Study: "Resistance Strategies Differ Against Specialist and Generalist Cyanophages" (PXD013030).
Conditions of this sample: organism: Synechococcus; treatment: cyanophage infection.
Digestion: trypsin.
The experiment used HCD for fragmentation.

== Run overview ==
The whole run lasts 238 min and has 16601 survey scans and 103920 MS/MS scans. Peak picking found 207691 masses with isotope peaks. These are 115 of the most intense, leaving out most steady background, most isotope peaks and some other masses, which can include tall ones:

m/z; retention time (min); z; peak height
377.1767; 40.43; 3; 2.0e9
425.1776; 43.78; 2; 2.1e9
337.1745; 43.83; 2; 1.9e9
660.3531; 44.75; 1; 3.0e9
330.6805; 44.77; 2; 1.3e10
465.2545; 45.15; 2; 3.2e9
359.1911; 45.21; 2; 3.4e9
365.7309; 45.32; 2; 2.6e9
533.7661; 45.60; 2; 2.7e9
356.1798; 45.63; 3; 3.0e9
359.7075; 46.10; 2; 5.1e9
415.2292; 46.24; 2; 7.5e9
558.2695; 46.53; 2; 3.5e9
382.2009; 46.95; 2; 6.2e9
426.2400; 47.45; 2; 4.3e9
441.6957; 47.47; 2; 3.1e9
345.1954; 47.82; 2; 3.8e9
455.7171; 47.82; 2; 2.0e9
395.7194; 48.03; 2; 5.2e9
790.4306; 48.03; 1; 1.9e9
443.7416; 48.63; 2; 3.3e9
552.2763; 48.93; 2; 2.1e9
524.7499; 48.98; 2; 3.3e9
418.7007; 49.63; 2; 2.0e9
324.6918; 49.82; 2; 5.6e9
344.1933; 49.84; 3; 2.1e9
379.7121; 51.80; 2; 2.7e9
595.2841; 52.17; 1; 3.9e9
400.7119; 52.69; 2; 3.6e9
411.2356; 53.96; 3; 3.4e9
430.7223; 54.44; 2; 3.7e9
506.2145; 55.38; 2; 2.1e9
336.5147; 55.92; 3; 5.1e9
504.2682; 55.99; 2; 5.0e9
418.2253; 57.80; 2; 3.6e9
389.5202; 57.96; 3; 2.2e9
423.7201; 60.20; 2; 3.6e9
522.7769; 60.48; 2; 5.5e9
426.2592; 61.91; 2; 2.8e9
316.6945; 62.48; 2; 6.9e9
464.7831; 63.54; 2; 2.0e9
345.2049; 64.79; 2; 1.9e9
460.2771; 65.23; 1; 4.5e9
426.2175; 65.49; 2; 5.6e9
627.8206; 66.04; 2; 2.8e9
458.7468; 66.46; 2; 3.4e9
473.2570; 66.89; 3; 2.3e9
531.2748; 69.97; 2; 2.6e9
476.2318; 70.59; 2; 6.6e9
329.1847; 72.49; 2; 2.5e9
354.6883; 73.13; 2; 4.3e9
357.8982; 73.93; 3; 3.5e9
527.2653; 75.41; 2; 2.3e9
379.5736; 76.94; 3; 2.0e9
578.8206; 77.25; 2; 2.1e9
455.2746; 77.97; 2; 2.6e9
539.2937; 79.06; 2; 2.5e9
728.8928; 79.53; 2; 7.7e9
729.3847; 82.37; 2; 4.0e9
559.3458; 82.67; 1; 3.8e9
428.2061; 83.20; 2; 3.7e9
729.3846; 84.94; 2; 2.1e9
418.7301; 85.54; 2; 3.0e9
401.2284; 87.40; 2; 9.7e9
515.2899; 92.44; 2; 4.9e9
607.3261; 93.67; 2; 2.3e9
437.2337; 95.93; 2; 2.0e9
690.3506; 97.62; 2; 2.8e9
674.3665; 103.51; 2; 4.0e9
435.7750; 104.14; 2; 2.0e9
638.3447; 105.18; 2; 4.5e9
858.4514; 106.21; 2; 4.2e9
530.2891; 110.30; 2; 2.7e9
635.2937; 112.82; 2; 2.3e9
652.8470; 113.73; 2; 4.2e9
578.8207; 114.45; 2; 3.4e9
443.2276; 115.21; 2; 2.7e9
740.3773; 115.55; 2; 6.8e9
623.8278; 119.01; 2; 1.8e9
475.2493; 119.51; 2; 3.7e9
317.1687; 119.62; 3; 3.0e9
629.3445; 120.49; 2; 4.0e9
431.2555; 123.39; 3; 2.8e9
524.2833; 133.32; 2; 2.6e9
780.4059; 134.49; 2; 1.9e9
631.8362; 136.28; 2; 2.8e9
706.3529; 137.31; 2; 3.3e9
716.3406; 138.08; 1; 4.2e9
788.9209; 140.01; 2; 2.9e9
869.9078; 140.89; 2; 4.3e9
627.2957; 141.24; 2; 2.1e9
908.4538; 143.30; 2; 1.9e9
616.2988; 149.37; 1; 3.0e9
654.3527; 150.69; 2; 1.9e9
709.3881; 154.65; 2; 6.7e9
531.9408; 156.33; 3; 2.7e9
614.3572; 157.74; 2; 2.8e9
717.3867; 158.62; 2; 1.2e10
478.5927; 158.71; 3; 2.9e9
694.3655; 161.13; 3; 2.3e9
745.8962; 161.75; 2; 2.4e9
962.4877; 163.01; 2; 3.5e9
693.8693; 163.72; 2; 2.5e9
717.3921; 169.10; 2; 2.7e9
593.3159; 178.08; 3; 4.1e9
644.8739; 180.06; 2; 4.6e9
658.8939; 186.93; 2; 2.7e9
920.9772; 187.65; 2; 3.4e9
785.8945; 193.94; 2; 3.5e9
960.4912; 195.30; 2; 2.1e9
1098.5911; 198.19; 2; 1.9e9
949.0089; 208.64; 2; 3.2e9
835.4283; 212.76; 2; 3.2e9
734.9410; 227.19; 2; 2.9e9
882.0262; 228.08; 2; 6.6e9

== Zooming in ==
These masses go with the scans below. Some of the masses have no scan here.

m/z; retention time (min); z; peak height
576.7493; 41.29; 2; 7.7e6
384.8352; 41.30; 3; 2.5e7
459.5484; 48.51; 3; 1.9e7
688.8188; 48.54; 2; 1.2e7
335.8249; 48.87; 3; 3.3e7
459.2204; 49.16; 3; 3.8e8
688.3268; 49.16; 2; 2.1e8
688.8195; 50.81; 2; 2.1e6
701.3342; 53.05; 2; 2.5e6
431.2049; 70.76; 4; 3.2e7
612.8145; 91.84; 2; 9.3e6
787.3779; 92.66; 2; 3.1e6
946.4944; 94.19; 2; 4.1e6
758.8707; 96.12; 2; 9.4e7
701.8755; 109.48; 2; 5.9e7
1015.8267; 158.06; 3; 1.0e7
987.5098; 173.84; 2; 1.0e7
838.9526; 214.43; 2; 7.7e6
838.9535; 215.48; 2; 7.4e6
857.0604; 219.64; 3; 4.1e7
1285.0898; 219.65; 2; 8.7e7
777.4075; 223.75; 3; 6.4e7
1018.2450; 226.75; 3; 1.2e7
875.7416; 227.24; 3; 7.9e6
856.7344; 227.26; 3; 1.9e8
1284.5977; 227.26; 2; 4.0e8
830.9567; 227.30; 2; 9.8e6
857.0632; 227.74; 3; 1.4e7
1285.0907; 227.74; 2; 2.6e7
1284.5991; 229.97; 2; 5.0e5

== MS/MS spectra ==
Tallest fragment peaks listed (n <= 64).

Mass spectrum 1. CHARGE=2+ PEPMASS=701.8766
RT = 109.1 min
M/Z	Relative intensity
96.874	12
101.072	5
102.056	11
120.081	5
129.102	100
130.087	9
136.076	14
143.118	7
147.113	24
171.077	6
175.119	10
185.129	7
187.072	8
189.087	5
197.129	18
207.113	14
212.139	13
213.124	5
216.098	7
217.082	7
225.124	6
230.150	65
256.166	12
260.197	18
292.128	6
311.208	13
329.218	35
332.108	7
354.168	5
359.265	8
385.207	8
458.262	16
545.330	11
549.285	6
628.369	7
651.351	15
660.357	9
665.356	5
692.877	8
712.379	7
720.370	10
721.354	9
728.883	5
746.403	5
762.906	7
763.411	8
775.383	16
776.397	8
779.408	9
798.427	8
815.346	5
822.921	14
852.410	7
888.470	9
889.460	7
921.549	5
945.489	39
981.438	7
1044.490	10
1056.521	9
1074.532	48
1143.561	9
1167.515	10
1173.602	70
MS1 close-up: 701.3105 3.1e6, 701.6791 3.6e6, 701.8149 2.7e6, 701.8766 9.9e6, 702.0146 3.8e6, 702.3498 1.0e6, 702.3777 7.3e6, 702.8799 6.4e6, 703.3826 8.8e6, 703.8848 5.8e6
Peptide: TKVEGIDDADVLK
Posterior probability: 0.99
Alternative assignments: none found
Peak labels:
- y1, 147.113
- y2, 260.197
- y3, 359.265
- y5, 545.330
- y6, 660.357
- y7, 775.383
- y8, 888.470
- y9, 945.489
- y10, 1074.532
- y11, 1173.602
- y12 2+, 651.351
- b2, 230.150
- b3, 329.218
- b4, 458.262
- b6, 628.369
- b10, 1044.490
- b11, 1143.561
- y1-H2O, 129.102
- y1-NH3, 130.087
- y10-H2O, 1056.521
- b2-H2O, 212.139
- b2-NH3, 213.124
- b3-H2O, 311.208
- internal-EG, 187.072
- imm E, 102.056

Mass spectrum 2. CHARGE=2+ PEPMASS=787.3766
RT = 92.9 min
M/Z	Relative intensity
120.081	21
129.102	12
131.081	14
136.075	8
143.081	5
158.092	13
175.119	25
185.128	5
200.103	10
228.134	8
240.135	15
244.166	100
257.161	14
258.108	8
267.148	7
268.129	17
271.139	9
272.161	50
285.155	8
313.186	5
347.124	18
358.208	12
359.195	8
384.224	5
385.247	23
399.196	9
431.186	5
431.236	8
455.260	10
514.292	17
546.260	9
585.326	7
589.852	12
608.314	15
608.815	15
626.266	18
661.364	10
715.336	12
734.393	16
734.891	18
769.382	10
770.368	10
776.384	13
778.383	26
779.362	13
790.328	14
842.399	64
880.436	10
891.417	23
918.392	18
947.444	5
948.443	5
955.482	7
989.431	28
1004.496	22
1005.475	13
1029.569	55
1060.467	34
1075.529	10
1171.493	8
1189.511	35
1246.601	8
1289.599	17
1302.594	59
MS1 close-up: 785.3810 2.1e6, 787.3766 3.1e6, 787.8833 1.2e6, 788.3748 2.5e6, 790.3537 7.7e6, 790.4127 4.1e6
Peptide: (cam)-TILEAAQEDDQQR
Posterior probability: 0.60
Alternative assignments: another sequence or form, 0.40
Peak labels:
- y1, 175.119
- y3, 431.236
- y4, 546.260
- y6, 790.328
- y7, 918.392
- y8, 989.431
- y9, 1060.467
- y10, 1189.511
- y11, 1302.594
- b2, 272.161
- b3, 385.247
- b4, 514.292
- b5, 585.326
- y1-NH3, 158.092
- y10-H2O, 1171.493
- a1, 131.081
- a2, 244.166
- internal-AA, 143.081
- internal-AQ, 200.103
- internal-QE, 258.108
- internal-AAQ, 271.139

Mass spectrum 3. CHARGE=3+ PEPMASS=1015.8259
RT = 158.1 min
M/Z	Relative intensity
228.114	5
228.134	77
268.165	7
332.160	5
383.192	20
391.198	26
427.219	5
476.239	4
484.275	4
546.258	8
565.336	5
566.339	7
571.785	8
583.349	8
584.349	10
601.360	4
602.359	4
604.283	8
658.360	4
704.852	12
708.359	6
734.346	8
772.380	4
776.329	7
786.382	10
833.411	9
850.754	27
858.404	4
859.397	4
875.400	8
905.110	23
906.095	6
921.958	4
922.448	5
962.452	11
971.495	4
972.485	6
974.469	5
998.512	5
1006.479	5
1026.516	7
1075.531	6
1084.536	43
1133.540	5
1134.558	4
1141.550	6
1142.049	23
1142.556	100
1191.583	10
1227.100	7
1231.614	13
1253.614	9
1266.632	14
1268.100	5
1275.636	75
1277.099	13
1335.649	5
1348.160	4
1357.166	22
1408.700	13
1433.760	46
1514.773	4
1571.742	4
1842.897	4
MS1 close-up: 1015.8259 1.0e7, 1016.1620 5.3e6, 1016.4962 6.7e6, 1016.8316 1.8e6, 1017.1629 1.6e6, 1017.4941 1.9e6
Peptide: no peptide assigned

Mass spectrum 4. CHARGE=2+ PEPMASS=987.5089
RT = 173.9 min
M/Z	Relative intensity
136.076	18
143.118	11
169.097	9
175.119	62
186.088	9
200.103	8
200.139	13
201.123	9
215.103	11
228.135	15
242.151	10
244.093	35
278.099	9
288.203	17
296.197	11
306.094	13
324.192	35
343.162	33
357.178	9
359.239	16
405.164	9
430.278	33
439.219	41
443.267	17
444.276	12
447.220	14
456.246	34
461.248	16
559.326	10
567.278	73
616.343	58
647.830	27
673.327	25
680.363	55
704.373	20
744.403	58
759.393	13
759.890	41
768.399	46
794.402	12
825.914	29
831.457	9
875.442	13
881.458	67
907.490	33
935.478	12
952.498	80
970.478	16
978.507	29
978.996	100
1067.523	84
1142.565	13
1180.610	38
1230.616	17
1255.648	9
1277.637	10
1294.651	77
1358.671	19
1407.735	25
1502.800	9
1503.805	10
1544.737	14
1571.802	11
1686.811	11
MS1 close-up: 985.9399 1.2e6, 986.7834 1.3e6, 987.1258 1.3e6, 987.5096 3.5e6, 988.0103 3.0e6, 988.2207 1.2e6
Peptide: (pyro)-QLVDQLNLDAHQGEAAIR
Posterior probability: 0.99
Alternative assignments: none found
Peak labels:
- y1, 175.119
- y2, 288.203
- y3, 359.239
- y4, 430.278
- y5, 559.326
- y6, 616.343
- y7, 744.403
- y8, 881.458
- y9, 952.498
- y10, 1067.523
- y11, 1180.610
- y12, 1294.651
- y12 2+, 647.830
- y13, 1407.735
- y13 2+, 704.373
- y14 2+, 768.399
- y15 2+, 825.914
- y16 2+, 875.442
- b3, 324.192
- b4, 439.219
- b5, 567.278
- b6, 680.363
- b7, 794.402
- b8, 907.490
- b11, 1230.616
- b12, 1358.671
- b14, 1544.737
- b16, 1686.811
- y9-NH3, 935.478
- y12-NH3, 1277.637
- y14-H2O 2+, 759.393
- y14-NH3 2+, 759.890
- a3, 296.197
- prec-H2O 2+, 978.507
- prec-NH3 2+, 978.996
- internal-QG, 186.088
- internal-LN-CO, 200.139
- internal-VD, 215.103
- internal-LN, 228.135
- internal-QL, 242.151
- internal-DQ, 244.093
- internal-VDQ, 343.162
- internal-DQL, 357.178
- internal-LVDQ, 456.246

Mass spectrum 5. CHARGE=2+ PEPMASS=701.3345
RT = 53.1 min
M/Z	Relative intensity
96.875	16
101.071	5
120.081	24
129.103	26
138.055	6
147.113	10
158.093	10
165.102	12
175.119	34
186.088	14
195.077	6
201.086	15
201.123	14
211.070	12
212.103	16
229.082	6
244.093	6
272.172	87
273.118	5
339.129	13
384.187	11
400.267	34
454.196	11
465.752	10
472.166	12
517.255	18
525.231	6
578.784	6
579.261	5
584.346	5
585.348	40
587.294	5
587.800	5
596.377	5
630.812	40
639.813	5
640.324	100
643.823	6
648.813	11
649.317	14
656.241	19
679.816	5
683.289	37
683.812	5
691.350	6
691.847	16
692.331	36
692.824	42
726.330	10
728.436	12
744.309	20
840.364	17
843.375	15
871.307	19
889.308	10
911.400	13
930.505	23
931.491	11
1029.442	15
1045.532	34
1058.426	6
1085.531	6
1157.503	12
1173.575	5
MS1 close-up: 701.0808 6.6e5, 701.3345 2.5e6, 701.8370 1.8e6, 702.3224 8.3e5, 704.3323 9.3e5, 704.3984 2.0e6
Peptide: (+26)-DSQDSDNTIKPR
Posterior probability: 0.85
Alternative assignments: another sequence or form, 0.15
Peak labels:
- y1, 175.119
- y2, 272.172
- y3, 400.267
- y6, 728.436
- y8, 930.505
- y8 2+, 465.752
- y9, 1045.532
- y10, 1173.575
- y10 2+, 587.294
- y11 2+, 630.812
- b2, 229.082
- b4, 472.166
- b8, 889.308
- y1-NH3, 158.093
- y5-H2O, 596.377
- y10-NH3 2+, 578.784
- b2-H2O, 211.070
- b3-H2O, 339.129
- b8-H2O, 871.307
- a2, 201.086
- prec-H2O 2+, 692.331
- prec-NH3 2+, 692.824
- internal-QD, 244.093
- imm Q, 101.071
- y10 2+ isotope, 587.800

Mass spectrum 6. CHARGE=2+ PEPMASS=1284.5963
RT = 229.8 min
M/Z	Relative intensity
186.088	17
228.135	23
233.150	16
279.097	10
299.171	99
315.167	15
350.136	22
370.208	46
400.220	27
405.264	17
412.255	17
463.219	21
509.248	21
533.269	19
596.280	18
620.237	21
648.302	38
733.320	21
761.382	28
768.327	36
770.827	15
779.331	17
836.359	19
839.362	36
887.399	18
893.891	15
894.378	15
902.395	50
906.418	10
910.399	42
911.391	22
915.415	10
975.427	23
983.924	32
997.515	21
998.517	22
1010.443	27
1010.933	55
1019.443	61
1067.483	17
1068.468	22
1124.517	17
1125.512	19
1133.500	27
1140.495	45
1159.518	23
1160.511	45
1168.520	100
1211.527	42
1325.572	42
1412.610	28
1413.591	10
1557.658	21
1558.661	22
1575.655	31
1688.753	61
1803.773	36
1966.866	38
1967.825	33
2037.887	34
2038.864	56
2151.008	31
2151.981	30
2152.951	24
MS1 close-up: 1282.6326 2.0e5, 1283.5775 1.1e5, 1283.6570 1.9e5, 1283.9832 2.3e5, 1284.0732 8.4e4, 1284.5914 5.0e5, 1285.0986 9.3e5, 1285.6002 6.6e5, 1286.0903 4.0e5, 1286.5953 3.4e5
Peptide: SNHGLSGDAATEANSYIDYAINALT
Posterior probability: 0.99
Alternative assignments: none found
Peak labels:
- y2, 233.150
- b5, 509.248
- b6, 596.280
- b8, 768.327
- b9, 839.362
- b10, 910.399
- b12, 1140.495
- b13, 1211.527
- b14, 1325.572
- b15, 1412.610
- b16, 1575.655
- b17, 1688.753
- b18, 1803.773
- b18 2+, 902.395
- b19, 1966.866
- b19 2+, 983.924
- b20, 2037.887
- b20 2+, 1019.443
- b23 2+, 1168.520
- y4-H2O, 400.220
- b16-H2O, 1557.658
- b16-NH3, 1558.661
- b16-H2O 2+, 779.331
- b17-NH3 2+, 836.359
- b18-NH3 2+, 893.891
- b20-H2O 2+, 1010.443
- b20-NH3 2+, 1010.933
- b21-NH3 2+, 1067.483
- b23-H2O 2+, 1159.518
- internal-AN, 186.088
- internal-IN, 228.135
- internal-DY, 279.097
- internal-AIN, 299.171
- internal-GLSG, 315.167
- internal-DYA, 350.136
- internal-AINA, 370.208
- internal-INAL, 412.255
- internal-IDYA, 463.219

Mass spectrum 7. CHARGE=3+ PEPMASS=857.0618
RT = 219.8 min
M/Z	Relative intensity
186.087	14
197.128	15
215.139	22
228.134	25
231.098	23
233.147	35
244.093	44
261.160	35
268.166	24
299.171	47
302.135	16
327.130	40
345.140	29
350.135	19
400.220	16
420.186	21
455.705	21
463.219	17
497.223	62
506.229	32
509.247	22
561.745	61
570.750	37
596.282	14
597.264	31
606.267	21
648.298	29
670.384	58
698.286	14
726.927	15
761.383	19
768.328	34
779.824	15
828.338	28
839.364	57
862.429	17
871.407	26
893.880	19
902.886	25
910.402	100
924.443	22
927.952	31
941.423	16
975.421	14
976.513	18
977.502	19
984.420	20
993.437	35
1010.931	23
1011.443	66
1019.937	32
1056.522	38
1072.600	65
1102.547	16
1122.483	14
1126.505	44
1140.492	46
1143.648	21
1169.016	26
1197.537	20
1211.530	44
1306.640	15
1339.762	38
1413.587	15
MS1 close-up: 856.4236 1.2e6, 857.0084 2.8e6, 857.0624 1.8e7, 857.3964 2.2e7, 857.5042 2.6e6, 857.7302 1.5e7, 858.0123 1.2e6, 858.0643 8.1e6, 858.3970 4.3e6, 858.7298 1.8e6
Against scan 6, the neutral mass is about 0.99 Da heavier. The peaks in common include scan 6's b5, b6, b8, b9, b10, b12, b13 and y2. Moved by the same mass, divided by the ion's charge: that scan's b15 to 1413.587, b18 2+ to 902.886, b19 2+ to 984.420, b20 2+ to 1019.937, b23 2+ to 1169.016.
Peptide: SNHGLSGDAATEAN(deam)SYIDYAINALT
Posterior probability: 0.95
Alternative assignments: none found
Peak labels:
- y2, 233.147
- b5, 509.247
- b6, 596.282
- b8, 768.328
- b9, 839.364
- b9 2+, 420.186
- b10, 910.402
- b10 2+, 455.705
- b11, 1011.443
- b11 2+, 506.229
- b12, 1140.492
- b12 2+, 570.750
- b13, 1211.530
- b13 2+, 606.267
- b15, 1413.587
- b18 2+, 902.886
- b19 2+, 984.420
- b20 2+, 1019.937
- b23 2+, 1169.016
- y2-H2O, 215.139
- y4-H2O, 400.220
- y8-H2O, 862.429
- b11-H2O, 993.437
- b11-H2O 2+, 497.223
- b12-H2O, 1122.483
- b12-H2O 2+, 561.745
- b13-H2O 2+, 597.264
- b15-H2O 2+, 698.286
- b16-H2O 2+, 779.824
- b18-H2O 2+, 893.880
- b19-H2O 2+, 975.421
- b20-H2O 2+, 1010.931
- internal-NA, 186.087
- internal-IN, 228.134
- internal-TE, 231.098
- internal-GDA, 244.093
- internal-AIN, 299.171
- internal-ATE, 302.135
- internal-DYA, 350.135
- internal-IDYA, 463.219

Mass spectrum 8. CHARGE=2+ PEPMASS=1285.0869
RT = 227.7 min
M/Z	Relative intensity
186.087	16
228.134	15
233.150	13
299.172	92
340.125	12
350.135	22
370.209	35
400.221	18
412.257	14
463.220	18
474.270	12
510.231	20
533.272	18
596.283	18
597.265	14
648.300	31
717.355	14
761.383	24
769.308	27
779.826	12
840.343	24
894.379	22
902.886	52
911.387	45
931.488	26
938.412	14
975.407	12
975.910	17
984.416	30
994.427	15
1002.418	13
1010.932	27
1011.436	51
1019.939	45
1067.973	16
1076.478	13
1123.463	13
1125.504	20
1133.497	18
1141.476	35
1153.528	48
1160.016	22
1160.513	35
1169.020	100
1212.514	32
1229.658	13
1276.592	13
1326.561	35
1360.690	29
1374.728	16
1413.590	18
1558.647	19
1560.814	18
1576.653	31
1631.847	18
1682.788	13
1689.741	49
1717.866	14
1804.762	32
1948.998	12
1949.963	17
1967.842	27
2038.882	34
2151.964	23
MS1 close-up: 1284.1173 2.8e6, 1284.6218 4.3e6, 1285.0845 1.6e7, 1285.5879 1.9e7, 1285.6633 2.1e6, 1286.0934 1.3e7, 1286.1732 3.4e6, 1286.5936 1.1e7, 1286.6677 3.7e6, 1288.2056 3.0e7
The same neutral mass as scan 7, at another charge, but 8 min later. A modification may sit on another residue here, which would move the fragments between the two sites. Shared peaks include that scan's b15, b18 2+, b19 2+, b20 2+, b23 2+ and y2.
Peptide: SN(deam)HGLSGDAATEANSYIDYAINALT
Posterior probability: 0.95
Alternative assignments: none found
Peak labels:
- y2, 233.150
- b3, 340.125
- b5, 510.231
- b6, 597.265
- b8, 769.308
- b9, 840.343
- b10, 911.387
- b12, 1141.476
- b13, 1212.514
- b14, 1326.561
- b15, 1413.590
- b16, 1576.653
- b17, 1689.741
- b18, 1804.762
- b18 2+, 902.886
- b19, 1967.842
- b19 2+, 984.416
- b20, 2038.882
- b20 2+, 1019.939
- b21, 2151.964
- b21 2+, 1076.478
- b22 2+, 1133.497
- b23 2+, 1169.020
- y4-H2O, 400.221
- b11-H2O, 994.427
- b12-H2O, 1123.463
- b16-H2O, 1558.647
- b16-H2O 2+, 779.826
- b18-NH3 2+, 894.379
- b19-H2O 2+, 975.407
- b19-NH3 2+, 975.910
- b20-H2O 2+, 1010.932
- b21-NH3 2+, 1067.973
- b23-H2O 2+, 1160.016
- b23-NH3 2+, 1160.513
- internal-AN, 186.087
- internal-IN, 228.134
- internal-AIN, 299.172
- internal-DYA, 350.135
- internal-AINA, 370.209
- internal-INAL, 412.257
- internal-IDYA, 463.220
- b20-H2O 2+ isotope, 1011.436

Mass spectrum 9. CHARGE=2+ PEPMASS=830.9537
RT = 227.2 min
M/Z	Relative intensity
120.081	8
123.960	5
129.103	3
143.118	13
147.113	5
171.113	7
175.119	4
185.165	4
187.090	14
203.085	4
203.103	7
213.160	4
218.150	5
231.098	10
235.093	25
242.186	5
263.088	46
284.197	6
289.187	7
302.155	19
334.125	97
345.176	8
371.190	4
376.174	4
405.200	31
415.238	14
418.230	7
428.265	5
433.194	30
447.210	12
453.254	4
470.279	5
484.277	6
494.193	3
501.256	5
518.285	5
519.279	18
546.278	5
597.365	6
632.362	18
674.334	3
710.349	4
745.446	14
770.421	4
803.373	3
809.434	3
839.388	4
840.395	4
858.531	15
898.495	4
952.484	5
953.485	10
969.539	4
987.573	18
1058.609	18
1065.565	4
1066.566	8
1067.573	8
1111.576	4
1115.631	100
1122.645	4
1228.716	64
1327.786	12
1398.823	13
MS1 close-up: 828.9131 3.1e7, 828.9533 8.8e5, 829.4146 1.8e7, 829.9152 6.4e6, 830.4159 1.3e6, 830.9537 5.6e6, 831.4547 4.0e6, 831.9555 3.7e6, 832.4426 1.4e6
Peptide: MMAVLGAELILTEAAK
Posterior probability: 0.99
Alternative assignments: none found
Peak labels:
- y1, 147.113
- y2, 218.150
- y3, 289.187
- y4, 418.230
- y5, 519.279
- y6, 632.362
- y7, 745.446
- y8, 858.531
- y9, 987.573
- y10, 1058.609
- y11, 1115.631
- y12, 1228.716
- y13, 1327.786
- y14, 1398.823
- b2, 263.088
- b3, 334.125
- b4, 433.194
- b5, 546.278
- b7, 674.334
- b8, 803.373
- y1-H2O, 129.103
- a2, 235.093
- a4, 405.200
- a5, 518.285
- internal-AV-CO, 143.118
- internal-AV, 171.113
- internal-VL-CO, 185.165
- internal-MA, 203.085
- internal-TE-CO, 203.103
- internal-VL, 213.160
- internal-TE, 231.098
- internal-AVL, 284.197
- internal-MAV, 302.155
- internal-LGAE, 371.190
- internal-MAVL, 415.238

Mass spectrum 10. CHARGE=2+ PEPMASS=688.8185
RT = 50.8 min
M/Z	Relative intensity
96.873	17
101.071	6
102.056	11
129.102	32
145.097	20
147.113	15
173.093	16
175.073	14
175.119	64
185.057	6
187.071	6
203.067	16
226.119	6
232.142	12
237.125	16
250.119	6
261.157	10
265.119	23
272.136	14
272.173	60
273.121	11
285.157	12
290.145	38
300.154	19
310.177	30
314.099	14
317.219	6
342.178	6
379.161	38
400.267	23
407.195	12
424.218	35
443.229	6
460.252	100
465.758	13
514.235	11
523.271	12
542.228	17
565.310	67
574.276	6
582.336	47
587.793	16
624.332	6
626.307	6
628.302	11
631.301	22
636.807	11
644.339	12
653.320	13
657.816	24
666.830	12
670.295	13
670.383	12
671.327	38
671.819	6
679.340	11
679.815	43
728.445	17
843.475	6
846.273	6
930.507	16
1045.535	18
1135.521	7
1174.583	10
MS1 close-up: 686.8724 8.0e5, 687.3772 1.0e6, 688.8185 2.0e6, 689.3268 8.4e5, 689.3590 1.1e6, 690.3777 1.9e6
Against scan 5, the neutral mass is about 25.03 Da lighter. The peaks in common include scan 5's y1, y2, y3, y6, y8, y8 2+ and y9.
Peptide: DSQ(deam)DSDNTIKPR
Posterior probability: 0.99
Alternative assignments: none found
Peak labels:
- y1, 175.119
- y2, 272.173
- y3, 400.267
- y6, 728.445
- y7, 843.475
- y8, 930.507
- y8 2+, 465.758
- y9, 1045.535
- y9 2+, 523.271
- y10, 1174.583
- y10 2+, 587.793
- y11 2+, 631.301
- b2, 203.067
- b2-H2O, 185.057
- b3-H2O, 314.099
- b8-H2O, 846.273
- a2, 175.073
- prec-H2O 2+, 679.815

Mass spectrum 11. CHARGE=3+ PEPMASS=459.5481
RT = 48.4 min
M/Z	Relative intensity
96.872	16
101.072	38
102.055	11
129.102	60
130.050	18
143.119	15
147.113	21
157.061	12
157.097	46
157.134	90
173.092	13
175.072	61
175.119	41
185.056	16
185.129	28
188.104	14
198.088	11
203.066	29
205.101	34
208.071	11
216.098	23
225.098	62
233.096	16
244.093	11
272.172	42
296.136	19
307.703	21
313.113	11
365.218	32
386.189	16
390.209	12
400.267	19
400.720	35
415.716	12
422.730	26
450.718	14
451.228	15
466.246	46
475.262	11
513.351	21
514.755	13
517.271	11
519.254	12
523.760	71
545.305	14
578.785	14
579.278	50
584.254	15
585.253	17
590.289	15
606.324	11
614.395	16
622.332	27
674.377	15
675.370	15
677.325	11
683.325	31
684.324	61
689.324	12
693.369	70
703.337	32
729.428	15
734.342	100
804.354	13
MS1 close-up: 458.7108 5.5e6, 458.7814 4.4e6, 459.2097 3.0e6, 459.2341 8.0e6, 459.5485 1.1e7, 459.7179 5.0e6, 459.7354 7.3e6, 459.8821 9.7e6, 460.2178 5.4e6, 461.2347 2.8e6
The same neutral mass as scan 10, in a different charge state, but 2 min earlier. A modification may sit on another residue here, which would move the fragments between the two sites. Recurring here: that scan's b2, y1, y2 and y3.
Peptide: DSQDSDN(deam)TIKPR
Posterior probability: 0.99
Alternative assignments: none found
Peak labels:
- y1, 175.119
- y2, 272.172
- y3, 400.267
- y4, 513.351
- y5, 614.395
- y5 2+, 307.703
- y6, 729.428
- y6 2+, 365.218
- y7 2+, 422.730
- y8 2+, 466.246
- y9 2+, 523.760
- b2, 203.066
- y9-H2O 2+, 514.755
- y10-H2O 2+, 578.785
- y10-NH3 2+, 579.278
- b2-H2O, 185.056
- b3-H2O, 313.113
- a2, 175.072
- imm Q, 101.072

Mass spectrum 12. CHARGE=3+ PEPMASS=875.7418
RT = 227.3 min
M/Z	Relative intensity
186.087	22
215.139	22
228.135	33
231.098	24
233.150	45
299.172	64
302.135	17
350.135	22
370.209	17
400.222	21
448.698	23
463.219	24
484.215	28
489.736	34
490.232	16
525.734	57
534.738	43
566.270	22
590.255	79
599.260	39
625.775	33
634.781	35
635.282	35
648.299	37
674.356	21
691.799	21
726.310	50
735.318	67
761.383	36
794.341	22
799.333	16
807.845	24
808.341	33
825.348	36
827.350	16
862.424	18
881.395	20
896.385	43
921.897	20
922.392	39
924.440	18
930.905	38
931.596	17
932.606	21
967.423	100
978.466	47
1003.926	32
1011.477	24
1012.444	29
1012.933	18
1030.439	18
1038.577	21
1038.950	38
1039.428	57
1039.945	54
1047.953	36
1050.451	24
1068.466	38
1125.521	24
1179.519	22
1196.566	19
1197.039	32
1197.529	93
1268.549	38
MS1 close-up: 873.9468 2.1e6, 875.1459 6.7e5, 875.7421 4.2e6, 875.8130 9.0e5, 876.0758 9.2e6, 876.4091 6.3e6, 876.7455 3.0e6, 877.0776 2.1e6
Against scan 6, the neutral mass is about 57.03 Da heavier. The peaks in common include that scan's y2. Shifted by that mass: that scan's b5 to 566.270, b8 to 825.348, b9 to 896.385, b10 to 967.423, b13 to 1268.549.
Peptide: SNH(cam)GLSGDAATEANSYIDYAINALT
Posterior probability: 0.55
Alternative assignments: (cam)-SNHGLSGDAATEANSYIDYAINALT, 0.10; another sequence or form, 0.35
The fragments leave the site open.
Peak labels under the best match:
- y2, 233.150
- b5, 566.270
- b8, 825.348
- b9, 896.385
- b9 2+, 448.698
- b10, 967.423
- b10 2+, 484.215
- b11, 1068.466
- b11 2+, 534.738
- b12 2+, 599.260
- b13, 1268.549
- b13 2+, 634.781
- b14 2+, 691.799
- b15 2+, 735.318
- b18 2+, 930.905
- b19 2+, 1012.444
- b20 2+, 1047.953
- b23 2+, 1197.039
- y2-H2O, 215.139
- y4-H2O, 400.222
- y8-H2O, 862.424
- b6-H2O, 635.282
- b11-H2O, 1050.451
- b11-H2O 2+, 525.734
- b12-H2O 2+, 590.255
- b13-H2O 2+, 625.775
- b15-H2O 2+, 726.310
- b16-H2O 2+, 807.845
- b16-NH3 2+, 808.341
- b18-H2O 2+, 921.897
- b18-NH3 2+, 922.392
- b19-NH3 2+, 1003.926
- b20-H2O 2+, 1038.950
- b20-NH3 2+, 1039.428
- internal-AN, 186.087
- internal-IN, 228.135
- internal-TE, 231.098
- internal-AIN, 299.172
- internal-ATE, 302.135
- internal-DYA, 350.135
- internal-AINA, 370.209
- internal-IDYA, 463.219

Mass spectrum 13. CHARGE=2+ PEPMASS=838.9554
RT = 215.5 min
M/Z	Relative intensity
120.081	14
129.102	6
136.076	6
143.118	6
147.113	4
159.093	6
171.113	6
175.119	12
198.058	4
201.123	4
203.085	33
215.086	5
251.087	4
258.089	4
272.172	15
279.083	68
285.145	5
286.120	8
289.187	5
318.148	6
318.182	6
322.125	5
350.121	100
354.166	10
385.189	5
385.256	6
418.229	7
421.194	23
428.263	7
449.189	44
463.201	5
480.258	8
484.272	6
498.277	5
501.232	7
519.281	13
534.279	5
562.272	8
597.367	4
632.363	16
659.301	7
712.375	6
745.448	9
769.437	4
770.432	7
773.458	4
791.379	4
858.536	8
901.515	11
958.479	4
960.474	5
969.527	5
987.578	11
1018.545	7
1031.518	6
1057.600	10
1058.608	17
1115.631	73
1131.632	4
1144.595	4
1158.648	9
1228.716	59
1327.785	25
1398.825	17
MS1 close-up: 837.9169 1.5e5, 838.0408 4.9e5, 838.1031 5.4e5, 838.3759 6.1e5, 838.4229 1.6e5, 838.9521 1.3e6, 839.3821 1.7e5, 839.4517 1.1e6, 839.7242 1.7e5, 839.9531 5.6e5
Peptide: MM(ox)AVLGAELILTEAAK
Posterior probability: 0.50
Alternative assignments: M(ox)MAVLGAELILTEAAK, 0.50
The fragments leave the site open.
Peak labels under the best match:
- y1, 147.113
- y3, 289.187
- y4, 418.229
- y5, 519.281
- y6, 632.363
- y7, 745.448
- y8, 858.536
- y9, 987.578
- y10, 1058.608
- y11, 1115.631
- y12, 1228.716
- y13, 1327.785
- y14, 1398.825
- b2, 279.083
- b3, 350.121
- b4, 449.189
- b5, 562.272
- y1-H2O, 129.102
- y2-NH3, 201.123
- b2-CH4SO, 215.086
- b3-CH4SO, 286.120
- b4-CH4SO, 385.189
- b5-CH4SO, 498.277
- a2, 251.087
- a3, 322.125
- a4, 421.194
- a5, 534.279
- internal-AV-CO, 143.118
- internal-AV, 171.113
- internal-M(ox)AV, 318.148

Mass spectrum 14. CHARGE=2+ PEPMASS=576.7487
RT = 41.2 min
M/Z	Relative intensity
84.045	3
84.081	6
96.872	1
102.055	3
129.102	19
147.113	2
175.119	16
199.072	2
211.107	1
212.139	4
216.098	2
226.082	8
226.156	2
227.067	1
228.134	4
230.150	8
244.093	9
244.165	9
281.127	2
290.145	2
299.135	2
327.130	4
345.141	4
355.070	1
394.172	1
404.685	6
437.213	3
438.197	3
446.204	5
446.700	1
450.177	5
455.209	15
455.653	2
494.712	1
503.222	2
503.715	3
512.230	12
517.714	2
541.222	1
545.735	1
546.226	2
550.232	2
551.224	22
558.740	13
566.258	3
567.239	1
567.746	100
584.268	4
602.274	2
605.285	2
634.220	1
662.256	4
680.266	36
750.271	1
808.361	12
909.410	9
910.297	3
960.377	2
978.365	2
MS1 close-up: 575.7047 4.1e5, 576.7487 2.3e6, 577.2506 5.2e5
Peptide: ENTKETC(cam)DR
Posterior probability: 0.90
Alternative assignments: none found
Peak labels:
- y1, 175.119
- y2, 290.145
- y3, 450.177
- y4, 551.224
- y5, 680.266
- y6, 808.361
- y6 2+, 404.685
- y7, 909.410
- y7 2+, 455.209
- y8 2+, 512.230
- b2, 244.093
- b3, 345.141
- b5, 602.274
- y5-H2O, 662.256
- y7-H2O 2+, 446.204
- y7-NH3 2+, 446.700
- y8-H2O 2+, 503.222
- y8-NH3 2+, 503.715
- b2-H2O, 226.082
- b2-NH3, 227.067
- b3-H2O, 327.130
- b5-H2O, 584.268
- b8-H2O, 960.377
- a1, 102.055
- a2, 216.098
- prec-H2O 2+, 567.746
- internal-TK-H2O, 212.139
- internal-TK, 230.150
- imm E-H2O, 84.045
- imm K-NH3, 84.081

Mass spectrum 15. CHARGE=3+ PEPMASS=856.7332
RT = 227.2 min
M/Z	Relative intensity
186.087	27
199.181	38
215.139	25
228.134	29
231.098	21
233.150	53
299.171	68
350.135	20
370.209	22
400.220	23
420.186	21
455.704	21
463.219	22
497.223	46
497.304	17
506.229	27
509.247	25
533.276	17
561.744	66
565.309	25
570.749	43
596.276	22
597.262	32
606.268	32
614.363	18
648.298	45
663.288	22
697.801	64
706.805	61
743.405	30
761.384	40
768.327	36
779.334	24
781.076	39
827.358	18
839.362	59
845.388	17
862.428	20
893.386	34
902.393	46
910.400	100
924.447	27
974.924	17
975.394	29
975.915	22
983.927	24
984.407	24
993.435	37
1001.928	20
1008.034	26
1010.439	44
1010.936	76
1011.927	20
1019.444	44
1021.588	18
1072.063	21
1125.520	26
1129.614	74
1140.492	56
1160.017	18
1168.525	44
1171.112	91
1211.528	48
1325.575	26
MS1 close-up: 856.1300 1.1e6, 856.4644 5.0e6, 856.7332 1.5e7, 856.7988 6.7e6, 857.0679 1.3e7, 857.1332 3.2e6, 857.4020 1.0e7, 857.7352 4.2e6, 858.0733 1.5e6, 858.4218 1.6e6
The same neutral mass as scan 6, in a different charge state, but 3 min earlier. The peaks in common include that scan's b12, b13, b14, b18 2+, b19 2+, b20 2+, b23 2+ and y2.
Peptide: SNHGLSGDAATEANSYIDYAINALT
Posterior probability: 0.99
Alternative assignments: none found
Peak labels:
- y2, 233.150
- b5, 509.247
- b6, 596.276
- b8, 768.327
- b9, 839.362
- b9 2+, 420.186
- b10, 910.400
- b10 2+, 455.704
- b11 2+, 506.229
- b12, 1140.492
- b12 2+, 570.749
- b13, 1211.528
- b13 2+, 606.268
- b14, 1325.575
- b14 2+, 663.288
- b15 2+, 706.805
- b18 2+, 902.393
- b19 2+, 983.927
- b20 2+, 1019.444
- b23 2+, 1168.525
- y2-H2O, 215.139
- y4-H2O, 400.220
- y8-H2O, 862.428
- b11-H2O, 993.435
- b11-H2O 2+, 497.223
- b12-H2O 2+, 561.744
- b13-H2O 2+, 597.262
- b15-H2O 2+, 697.801
- b16-H2O 2+, 779.334
- b19-H2O 2+, 974.924
- b20-H2O 2+, 1010.439
- b20-NH3 2+, 1010.936
- b23-NH3 2+, 1160.017
- internal-AN, 186.087
- internal-IN, 228.134
- internal-TE, 231.098
- internal-AIN, 299.171
- internal-DYA, 350.135
- internal-AINA, 370.209
- internal-IDYA, 463.219

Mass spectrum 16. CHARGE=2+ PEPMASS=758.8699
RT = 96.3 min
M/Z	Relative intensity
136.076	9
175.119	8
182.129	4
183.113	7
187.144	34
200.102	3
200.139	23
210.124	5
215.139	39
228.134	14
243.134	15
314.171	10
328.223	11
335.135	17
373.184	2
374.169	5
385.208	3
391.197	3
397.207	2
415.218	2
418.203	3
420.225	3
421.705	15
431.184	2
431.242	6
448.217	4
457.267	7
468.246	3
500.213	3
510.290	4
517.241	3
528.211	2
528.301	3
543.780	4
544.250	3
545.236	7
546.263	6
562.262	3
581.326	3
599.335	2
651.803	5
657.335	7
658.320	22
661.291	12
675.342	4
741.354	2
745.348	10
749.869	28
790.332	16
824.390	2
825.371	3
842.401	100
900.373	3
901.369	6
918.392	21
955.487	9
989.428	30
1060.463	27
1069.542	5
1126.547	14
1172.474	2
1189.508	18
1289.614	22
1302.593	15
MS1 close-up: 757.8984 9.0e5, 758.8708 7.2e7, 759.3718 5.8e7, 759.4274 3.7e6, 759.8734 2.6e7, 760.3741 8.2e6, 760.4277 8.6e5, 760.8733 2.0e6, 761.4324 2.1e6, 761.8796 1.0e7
Peptide: TILEAAQEDDQQR
Posterior probability: 0.99
Alternative assignments: none found
Peak labels:
- y1, 175.119
- y4, 546.263
- y5, 661.291
- y6, 790.332
- y7, 918.392
- y8, 989.428
- y9, 1060.463
- y10, 1189.508
- y11, 1302.593
- y11 2+, 651.803
- b2, 215.139
- b3, 328.223
- b4, 457.267
- b5, 528.301
- b6, 599.335
- y7-H2O, 900.373
- y7-NH3, 901.369
- y10-NH3, 1172.474
- b5-H2O, 510.290
- b6-H2O, 581.326
- a2, 187.144
- internal-AQ, 200.102
- internal-LE, 243.134
- internal-LEA, 314.171
- internal-LEAA, 385.208
Likely also present: QVYGNLPPTENER [z=2] - b2 228.134, b3 391.197, y3 418.203, b4 448.217, b5 562.262, b6 675.342, y6 745.348, y7 842.401, y8 955.487, y10 1126.547, y11 1289.614

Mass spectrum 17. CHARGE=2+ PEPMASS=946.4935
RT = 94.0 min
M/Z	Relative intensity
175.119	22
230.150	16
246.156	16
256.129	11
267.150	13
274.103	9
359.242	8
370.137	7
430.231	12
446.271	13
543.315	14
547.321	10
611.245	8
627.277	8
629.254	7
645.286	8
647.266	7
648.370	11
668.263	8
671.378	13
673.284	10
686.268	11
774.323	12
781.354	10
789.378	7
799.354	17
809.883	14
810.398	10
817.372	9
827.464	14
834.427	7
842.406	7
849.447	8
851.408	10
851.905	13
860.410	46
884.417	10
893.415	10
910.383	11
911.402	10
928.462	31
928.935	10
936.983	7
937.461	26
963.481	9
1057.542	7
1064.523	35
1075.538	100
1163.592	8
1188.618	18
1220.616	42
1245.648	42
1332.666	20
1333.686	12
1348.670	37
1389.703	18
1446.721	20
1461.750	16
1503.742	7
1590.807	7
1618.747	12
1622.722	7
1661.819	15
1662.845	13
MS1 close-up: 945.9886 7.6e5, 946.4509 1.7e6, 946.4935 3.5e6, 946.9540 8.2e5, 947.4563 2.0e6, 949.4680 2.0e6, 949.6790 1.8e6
Peptide: no reliable match
Several fragments fit a peptide of similar m/z: TKAEIQGVTEETTTGVAR [z=2] - y1 175.119, b2 230.150, y2 246.156, b4 430.231, b5 543.315, b8 827.464, y8 834.427, y9 963.481, y10 1064.523, y11 1163.592, y12 1220.616, y13 1348.670, y14 1461.750, y15 1590.807

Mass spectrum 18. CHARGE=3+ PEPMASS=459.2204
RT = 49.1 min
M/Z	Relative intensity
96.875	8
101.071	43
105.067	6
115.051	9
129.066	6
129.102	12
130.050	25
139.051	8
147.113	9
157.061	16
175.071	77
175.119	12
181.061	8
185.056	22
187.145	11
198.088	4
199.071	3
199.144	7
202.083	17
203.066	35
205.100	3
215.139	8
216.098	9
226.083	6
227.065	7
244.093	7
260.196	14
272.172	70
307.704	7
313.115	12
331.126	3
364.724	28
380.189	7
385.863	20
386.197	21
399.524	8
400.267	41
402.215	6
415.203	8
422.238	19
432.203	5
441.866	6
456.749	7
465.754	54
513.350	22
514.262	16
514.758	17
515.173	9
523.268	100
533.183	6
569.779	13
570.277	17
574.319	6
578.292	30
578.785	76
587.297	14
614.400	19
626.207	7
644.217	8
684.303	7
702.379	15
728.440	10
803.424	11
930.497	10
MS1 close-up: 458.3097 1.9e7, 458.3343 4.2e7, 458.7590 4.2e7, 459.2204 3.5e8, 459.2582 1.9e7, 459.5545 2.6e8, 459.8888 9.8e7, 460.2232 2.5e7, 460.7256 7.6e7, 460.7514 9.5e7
Relative to scan 10, this peptide measures about 0.98 Da lighter. Shared peaks include scan 10's b2, y1, y2, y3, y6, y8, y8 2+ and y9 2+. Moved by the same mass, divided by the ion's charge: scan 10's y10 2+ to 587.297.
Peptide: DSQDSDNTIKPR
Posterior probability: 0.99
Alternative assignments: none found
Peak labels:
- y1, 175.119
- y2, 272.172
- y3, 400.267
- y4, 513.350
- y5, 614.400
- y5 2+, 307.704
- y6, 728.440
- y6 2+, 364.724
- y7 2+, 422.238
- y8, 930.497
- y8 2+, 465.754
- y9 2+, 523.268
- y10 2+, 587.297
- b2, 203.066
- b3, 331.126
- b5, 533.183
- y8-H2O 2+, 456.749
- y9-H2O 2+, 514.262
- y9-NH3 2+, 514.758
- y10-H2O 2+, 578.292
- y10-NH3 2+, 578.785
- b2-H2O, 185.056
- b3-H2O, 313.115
- b5-H2O, 515.173
- a2, 175.071
- internal-TI-CO, 187.145
- internal-SQ-H2O, 198.088
- internal-TI, 215.139
- internal-SQ, 216.098
- internal-QD, 244.093
- imm Q, 101.071

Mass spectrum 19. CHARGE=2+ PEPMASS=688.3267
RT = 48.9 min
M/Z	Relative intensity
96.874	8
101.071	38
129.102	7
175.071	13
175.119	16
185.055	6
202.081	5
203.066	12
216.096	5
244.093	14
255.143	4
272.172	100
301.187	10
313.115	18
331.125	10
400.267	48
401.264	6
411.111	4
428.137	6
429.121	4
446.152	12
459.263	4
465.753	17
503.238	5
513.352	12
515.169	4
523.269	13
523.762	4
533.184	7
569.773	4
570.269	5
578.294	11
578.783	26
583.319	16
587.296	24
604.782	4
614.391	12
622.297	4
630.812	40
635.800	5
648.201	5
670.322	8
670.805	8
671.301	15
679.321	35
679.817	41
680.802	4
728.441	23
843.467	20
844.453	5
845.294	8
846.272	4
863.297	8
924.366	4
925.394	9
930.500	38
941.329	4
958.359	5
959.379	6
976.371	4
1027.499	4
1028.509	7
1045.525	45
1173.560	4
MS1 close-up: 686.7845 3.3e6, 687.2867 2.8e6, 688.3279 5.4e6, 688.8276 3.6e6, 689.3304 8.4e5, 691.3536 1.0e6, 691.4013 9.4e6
Same neutral mass as scan 18, at another charge and at about the same time. Recurring here: that scan's y2, y3, y4, y6, y8, y8 2+, y9 2+ and y10 2+.
Peptide: DSQDSDNTIKPR
Posterior probability: 0.99
Alternative assignments: none found
Peak labels:
- y1, 175.119
- y2, 272.172
- y3, 400.267
- y4, 513.352
- y6, 728.441
- y7, 843.467
- y8, 930.500
- y8 2+, 465.753
- y9, 1045.525
- y9 2+, 523.269
- y10 2+, 587.296
- y11 2+, 630.812
- b2, 203.066
- b3, 331.125
- b4, 446.152
- b5, 533.184
- b8, 863.297
- y2-NH3, 255.143
- y9-NH3, 1028.509
- y10-H2O 2+, 578.294
- y10-NH3 2+, 578.783
- y11-NH3 2+, 622.297
- b2-H2O, 185.055
- b3-H2O, 313.115
- b4-H2O, 428.137
- b4-NH3, 429.121
- b5-H2O, 515.169
- b8-H2O, 845.294
- b8-NH3, 846.272
- a2, 175.071
- prec-H2O 2+, 679.321
- prec-NH3 2+, 679.817
- internal-SQ, 216.096
- internal-QD, 244.093
- imm Q, 101.071

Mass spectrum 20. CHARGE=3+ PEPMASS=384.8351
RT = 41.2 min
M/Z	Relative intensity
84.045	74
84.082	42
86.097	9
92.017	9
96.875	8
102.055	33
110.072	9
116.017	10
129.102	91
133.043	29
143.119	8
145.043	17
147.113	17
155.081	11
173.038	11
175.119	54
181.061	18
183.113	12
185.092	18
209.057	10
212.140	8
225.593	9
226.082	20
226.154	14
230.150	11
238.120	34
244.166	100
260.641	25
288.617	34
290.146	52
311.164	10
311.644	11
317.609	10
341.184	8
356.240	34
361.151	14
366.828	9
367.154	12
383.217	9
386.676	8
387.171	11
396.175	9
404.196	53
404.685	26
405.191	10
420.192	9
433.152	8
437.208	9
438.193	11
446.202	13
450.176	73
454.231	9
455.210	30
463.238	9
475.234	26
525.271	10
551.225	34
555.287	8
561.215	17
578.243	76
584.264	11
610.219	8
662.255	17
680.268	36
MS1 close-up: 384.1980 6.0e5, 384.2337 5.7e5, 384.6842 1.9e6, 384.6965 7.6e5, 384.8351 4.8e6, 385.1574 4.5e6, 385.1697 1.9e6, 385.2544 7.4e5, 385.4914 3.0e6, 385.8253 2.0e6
The same neutral mass as scan 14, at another charge and at about the same time. Recurring here: that scan's y1, y2, y3, y4, y5, y6 2+ and y7 2+.
Peptide: ENTKETC(cam)DR
Posterior probability: 0.90
Alternative assignments: none found
Peak labels:
- y1, 175.119
- y2, 290.146
- y3, 450.176
- y3 2+, 225.593
- y4, 551.225
- y5, 680.268
- y6 2+, 404.685
- y7 2+, 455.210
- y3-NH3, 433.152
- y5-H2O, 662.255
- y6-NH3 2+, 396.175
- y7-H2O 2+, 446.202
- b2-H2O, 226.082
- b5-H2O, 584.264
- a1, 102.055
- imm E-H2O, 84.045
- imm K-NH3, 84.082
- imm C(cam), 133.043

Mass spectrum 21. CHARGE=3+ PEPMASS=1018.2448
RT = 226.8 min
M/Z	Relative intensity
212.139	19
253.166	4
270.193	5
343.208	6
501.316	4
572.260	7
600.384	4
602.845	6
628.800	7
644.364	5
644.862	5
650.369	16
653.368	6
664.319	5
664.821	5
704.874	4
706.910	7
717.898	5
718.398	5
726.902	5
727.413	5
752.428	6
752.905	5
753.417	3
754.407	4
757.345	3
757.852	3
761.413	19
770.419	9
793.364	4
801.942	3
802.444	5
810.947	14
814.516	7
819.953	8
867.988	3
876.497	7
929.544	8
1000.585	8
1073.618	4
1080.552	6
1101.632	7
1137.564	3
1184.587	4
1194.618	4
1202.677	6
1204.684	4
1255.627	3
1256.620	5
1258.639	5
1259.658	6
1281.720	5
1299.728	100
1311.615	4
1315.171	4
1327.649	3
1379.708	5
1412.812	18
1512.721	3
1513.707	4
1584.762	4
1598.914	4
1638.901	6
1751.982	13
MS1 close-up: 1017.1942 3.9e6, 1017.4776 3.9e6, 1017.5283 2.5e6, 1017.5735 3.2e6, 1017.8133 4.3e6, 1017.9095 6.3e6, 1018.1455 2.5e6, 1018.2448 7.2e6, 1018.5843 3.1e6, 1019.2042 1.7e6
Peptide: IRPISGQGPINATFSVLPTTADTIVNVLR isolated at M+2
Posterior probability: 0.99
Alternative assignments: none found
Peak labels:
- y4, 501.316
- y5, 600.384
- y7, 814.516
- y8, 929.544
- y9, 1000.585
- y10, 1101.632
- y11, 1202.677
- y12, 1299.728
- y12 2+, 650.369
- y13, 1412.812
- y13 2+, 706.910
- y15, 1598.914
- b2, 270.193
- b12, 1204.684
- b12 2+, 602.845
- b13 2+, 653.368
- b14 2+, 726.902
- b15 2+, 770.419
- b16, 1638.901
- b16 2+, 819.953
- b17, 1751.982
- b17 2+, 876.497
- y12-H2O, 1281.720
- b2-NH3, 253.166
- b13-H2O 2+, 644.364
- b13-NH3 2+, 644.862
- b14-H2O 2+, 717.898
- b15-H2O 2+, 761.413
- b16-H2O 2+, 810.947
- b17-NH3 2+, 867.988
- b14-H2O 2+ isotope, 718.398

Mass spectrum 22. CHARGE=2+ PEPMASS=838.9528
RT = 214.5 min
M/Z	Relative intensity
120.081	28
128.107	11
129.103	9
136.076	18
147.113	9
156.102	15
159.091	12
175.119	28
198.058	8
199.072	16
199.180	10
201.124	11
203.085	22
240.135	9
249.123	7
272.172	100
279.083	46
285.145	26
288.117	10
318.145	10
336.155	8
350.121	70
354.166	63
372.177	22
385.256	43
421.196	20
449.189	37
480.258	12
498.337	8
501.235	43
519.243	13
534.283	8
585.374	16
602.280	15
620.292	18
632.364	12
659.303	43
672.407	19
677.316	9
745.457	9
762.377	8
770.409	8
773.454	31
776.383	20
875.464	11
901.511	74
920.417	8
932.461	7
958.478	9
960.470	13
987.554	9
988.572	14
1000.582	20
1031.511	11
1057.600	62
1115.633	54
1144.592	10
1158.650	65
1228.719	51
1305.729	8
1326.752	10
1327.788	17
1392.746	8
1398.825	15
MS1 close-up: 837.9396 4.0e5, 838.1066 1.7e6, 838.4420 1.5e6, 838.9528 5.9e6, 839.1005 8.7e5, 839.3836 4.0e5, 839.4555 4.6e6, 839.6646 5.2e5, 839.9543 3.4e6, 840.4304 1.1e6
Relative to scan 9, the neutral mass is about 16.00 Da heavier. Recurring here: scan 9's y1, y6, y7, y11, y12, y13 and y14. Moved by the same mass: that scan's b2 to 279.083, b3 to 350.121, b4 to 449.189.
Peptide: MM(ox)AVLGAELILTEAAK
Posterior probability: 0.65
Alternative assignments: M(ox)MAVLGAELILTEAAK, 0.30
The fragments leave the site open.
Peak labels under the best match:
- y1, 147.113
- y6, 632.364
- y7, 745.457
- y11, 1115.633
- y12, 1228.719
- y13, 1327.788
- y14, 1398.825
- b2, 279.083
- b3, 350.121
- b4, 449.189
- b9, 932.461
- y1-H2O, 129.103
- y2-NH3, 201.124
- a4, 421.196

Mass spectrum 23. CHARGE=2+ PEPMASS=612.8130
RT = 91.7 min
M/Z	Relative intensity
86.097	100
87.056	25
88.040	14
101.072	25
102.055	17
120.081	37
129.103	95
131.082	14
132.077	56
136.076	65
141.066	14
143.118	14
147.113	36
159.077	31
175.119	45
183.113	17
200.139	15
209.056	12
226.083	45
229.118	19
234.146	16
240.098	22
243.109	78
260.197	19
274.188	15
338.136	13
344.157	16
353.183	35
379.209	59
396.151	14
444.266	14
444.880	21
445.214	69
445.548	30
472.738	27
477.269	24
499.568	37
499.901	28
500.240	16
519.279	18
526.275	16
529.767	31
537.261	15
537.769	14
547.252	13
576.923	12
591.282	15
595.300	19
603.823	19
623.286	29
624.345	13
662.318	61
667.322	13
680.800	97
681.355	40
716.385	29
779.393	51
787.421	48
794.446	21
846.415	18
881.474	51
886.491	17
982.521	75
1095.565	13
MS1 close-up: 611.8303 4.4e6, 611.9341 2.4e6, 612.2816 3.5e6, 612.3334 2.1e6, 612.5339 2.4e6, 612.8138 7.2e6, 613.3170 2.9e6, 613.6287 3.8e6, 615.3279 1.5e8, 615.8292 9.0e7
Peptide: NQTSLGFGATTK
Posterior probability: 0.99
Alternative assignments: none found
Peak labels:
- y1, 147.113
- y5, 477.269
- y7, 681.355
- y8, 794.446
- y9, 881.474
- y10, 982.521
- b2, 243.109
- b3, 344.157
- y1-H2O, 129.103
- b2-NH3, 226.083
- a1, 87.056
- imm L/I, 86.097
- imm Q, 101.072
- imm F, 120.081

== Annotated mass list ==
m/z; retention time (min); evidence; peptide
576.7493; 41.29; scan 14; ENTKETC(cam)DR
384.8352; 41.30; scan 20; ENTKETC(cam)DR
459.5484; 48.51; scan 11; DSQDSDN(deam)TIKPR
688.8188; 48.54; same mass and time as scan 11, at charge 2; DSQDSDN(deam)TIKPR
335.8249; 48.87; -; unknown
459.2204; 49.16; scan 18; DSQDSDNTIKPR
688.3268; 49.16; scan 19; DSQDSDNTIKPR
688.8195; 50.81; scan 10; DSQ(deam)DSDNTIKPR
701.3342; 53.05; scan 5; (+26)-DSQDSDNTIKPR
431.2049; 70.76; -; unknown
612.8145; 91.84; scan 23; NQTSLGFGATTK
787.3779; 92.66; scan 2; (cam)-TILEAAQEDDQQR (uncertain)
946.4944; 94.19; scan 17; unknown
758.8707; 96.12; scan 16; TILEAAQEDDQQR
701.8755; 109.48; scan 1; TKVEGIDDADVLK
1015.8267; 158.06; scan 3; unknown
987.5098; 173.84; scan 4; (pyro)-QLVDQLNLDAHQGEAAIR
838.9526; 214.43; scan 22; MM(ox)AVLGAELILTEAAK (site uncertain)
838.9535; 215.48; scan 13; MM(ox)AVLGAELILTEAAK (site uncertain)
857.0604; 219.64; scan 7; SNHGLSGDAATEAN(deam)SYIDYAINALT
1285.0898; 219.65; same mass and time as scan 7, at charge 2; SNHGLSGDAATEAN(deam)SYIDYAINALT
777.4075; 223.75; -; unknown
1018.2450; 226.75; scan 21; IRPISGQGPINATFSVLPTTADTIVNVLR isolated at M+2
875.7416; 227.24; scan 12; SNH(cam)GLSGDAATEANSYIDYAINALT (uncertain)
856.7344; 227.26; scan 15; SNHGLSGDAATEANSYIDYAINALT
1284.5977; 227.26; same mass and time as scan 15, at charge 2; SNHGLSGDAATEANSYIDYAINALT
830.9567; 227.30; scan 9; MMAVLGAELILTEAAK
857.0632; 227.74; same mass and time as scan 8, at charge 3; SN(deam)HGLSGDAATEANSYIDYAINALT
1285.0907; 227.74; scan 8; SN(deam)HGLSGDAATEANSYIDYAINALT
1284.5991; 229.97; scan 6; SNHGLSGDAATEANSYIDYAINALT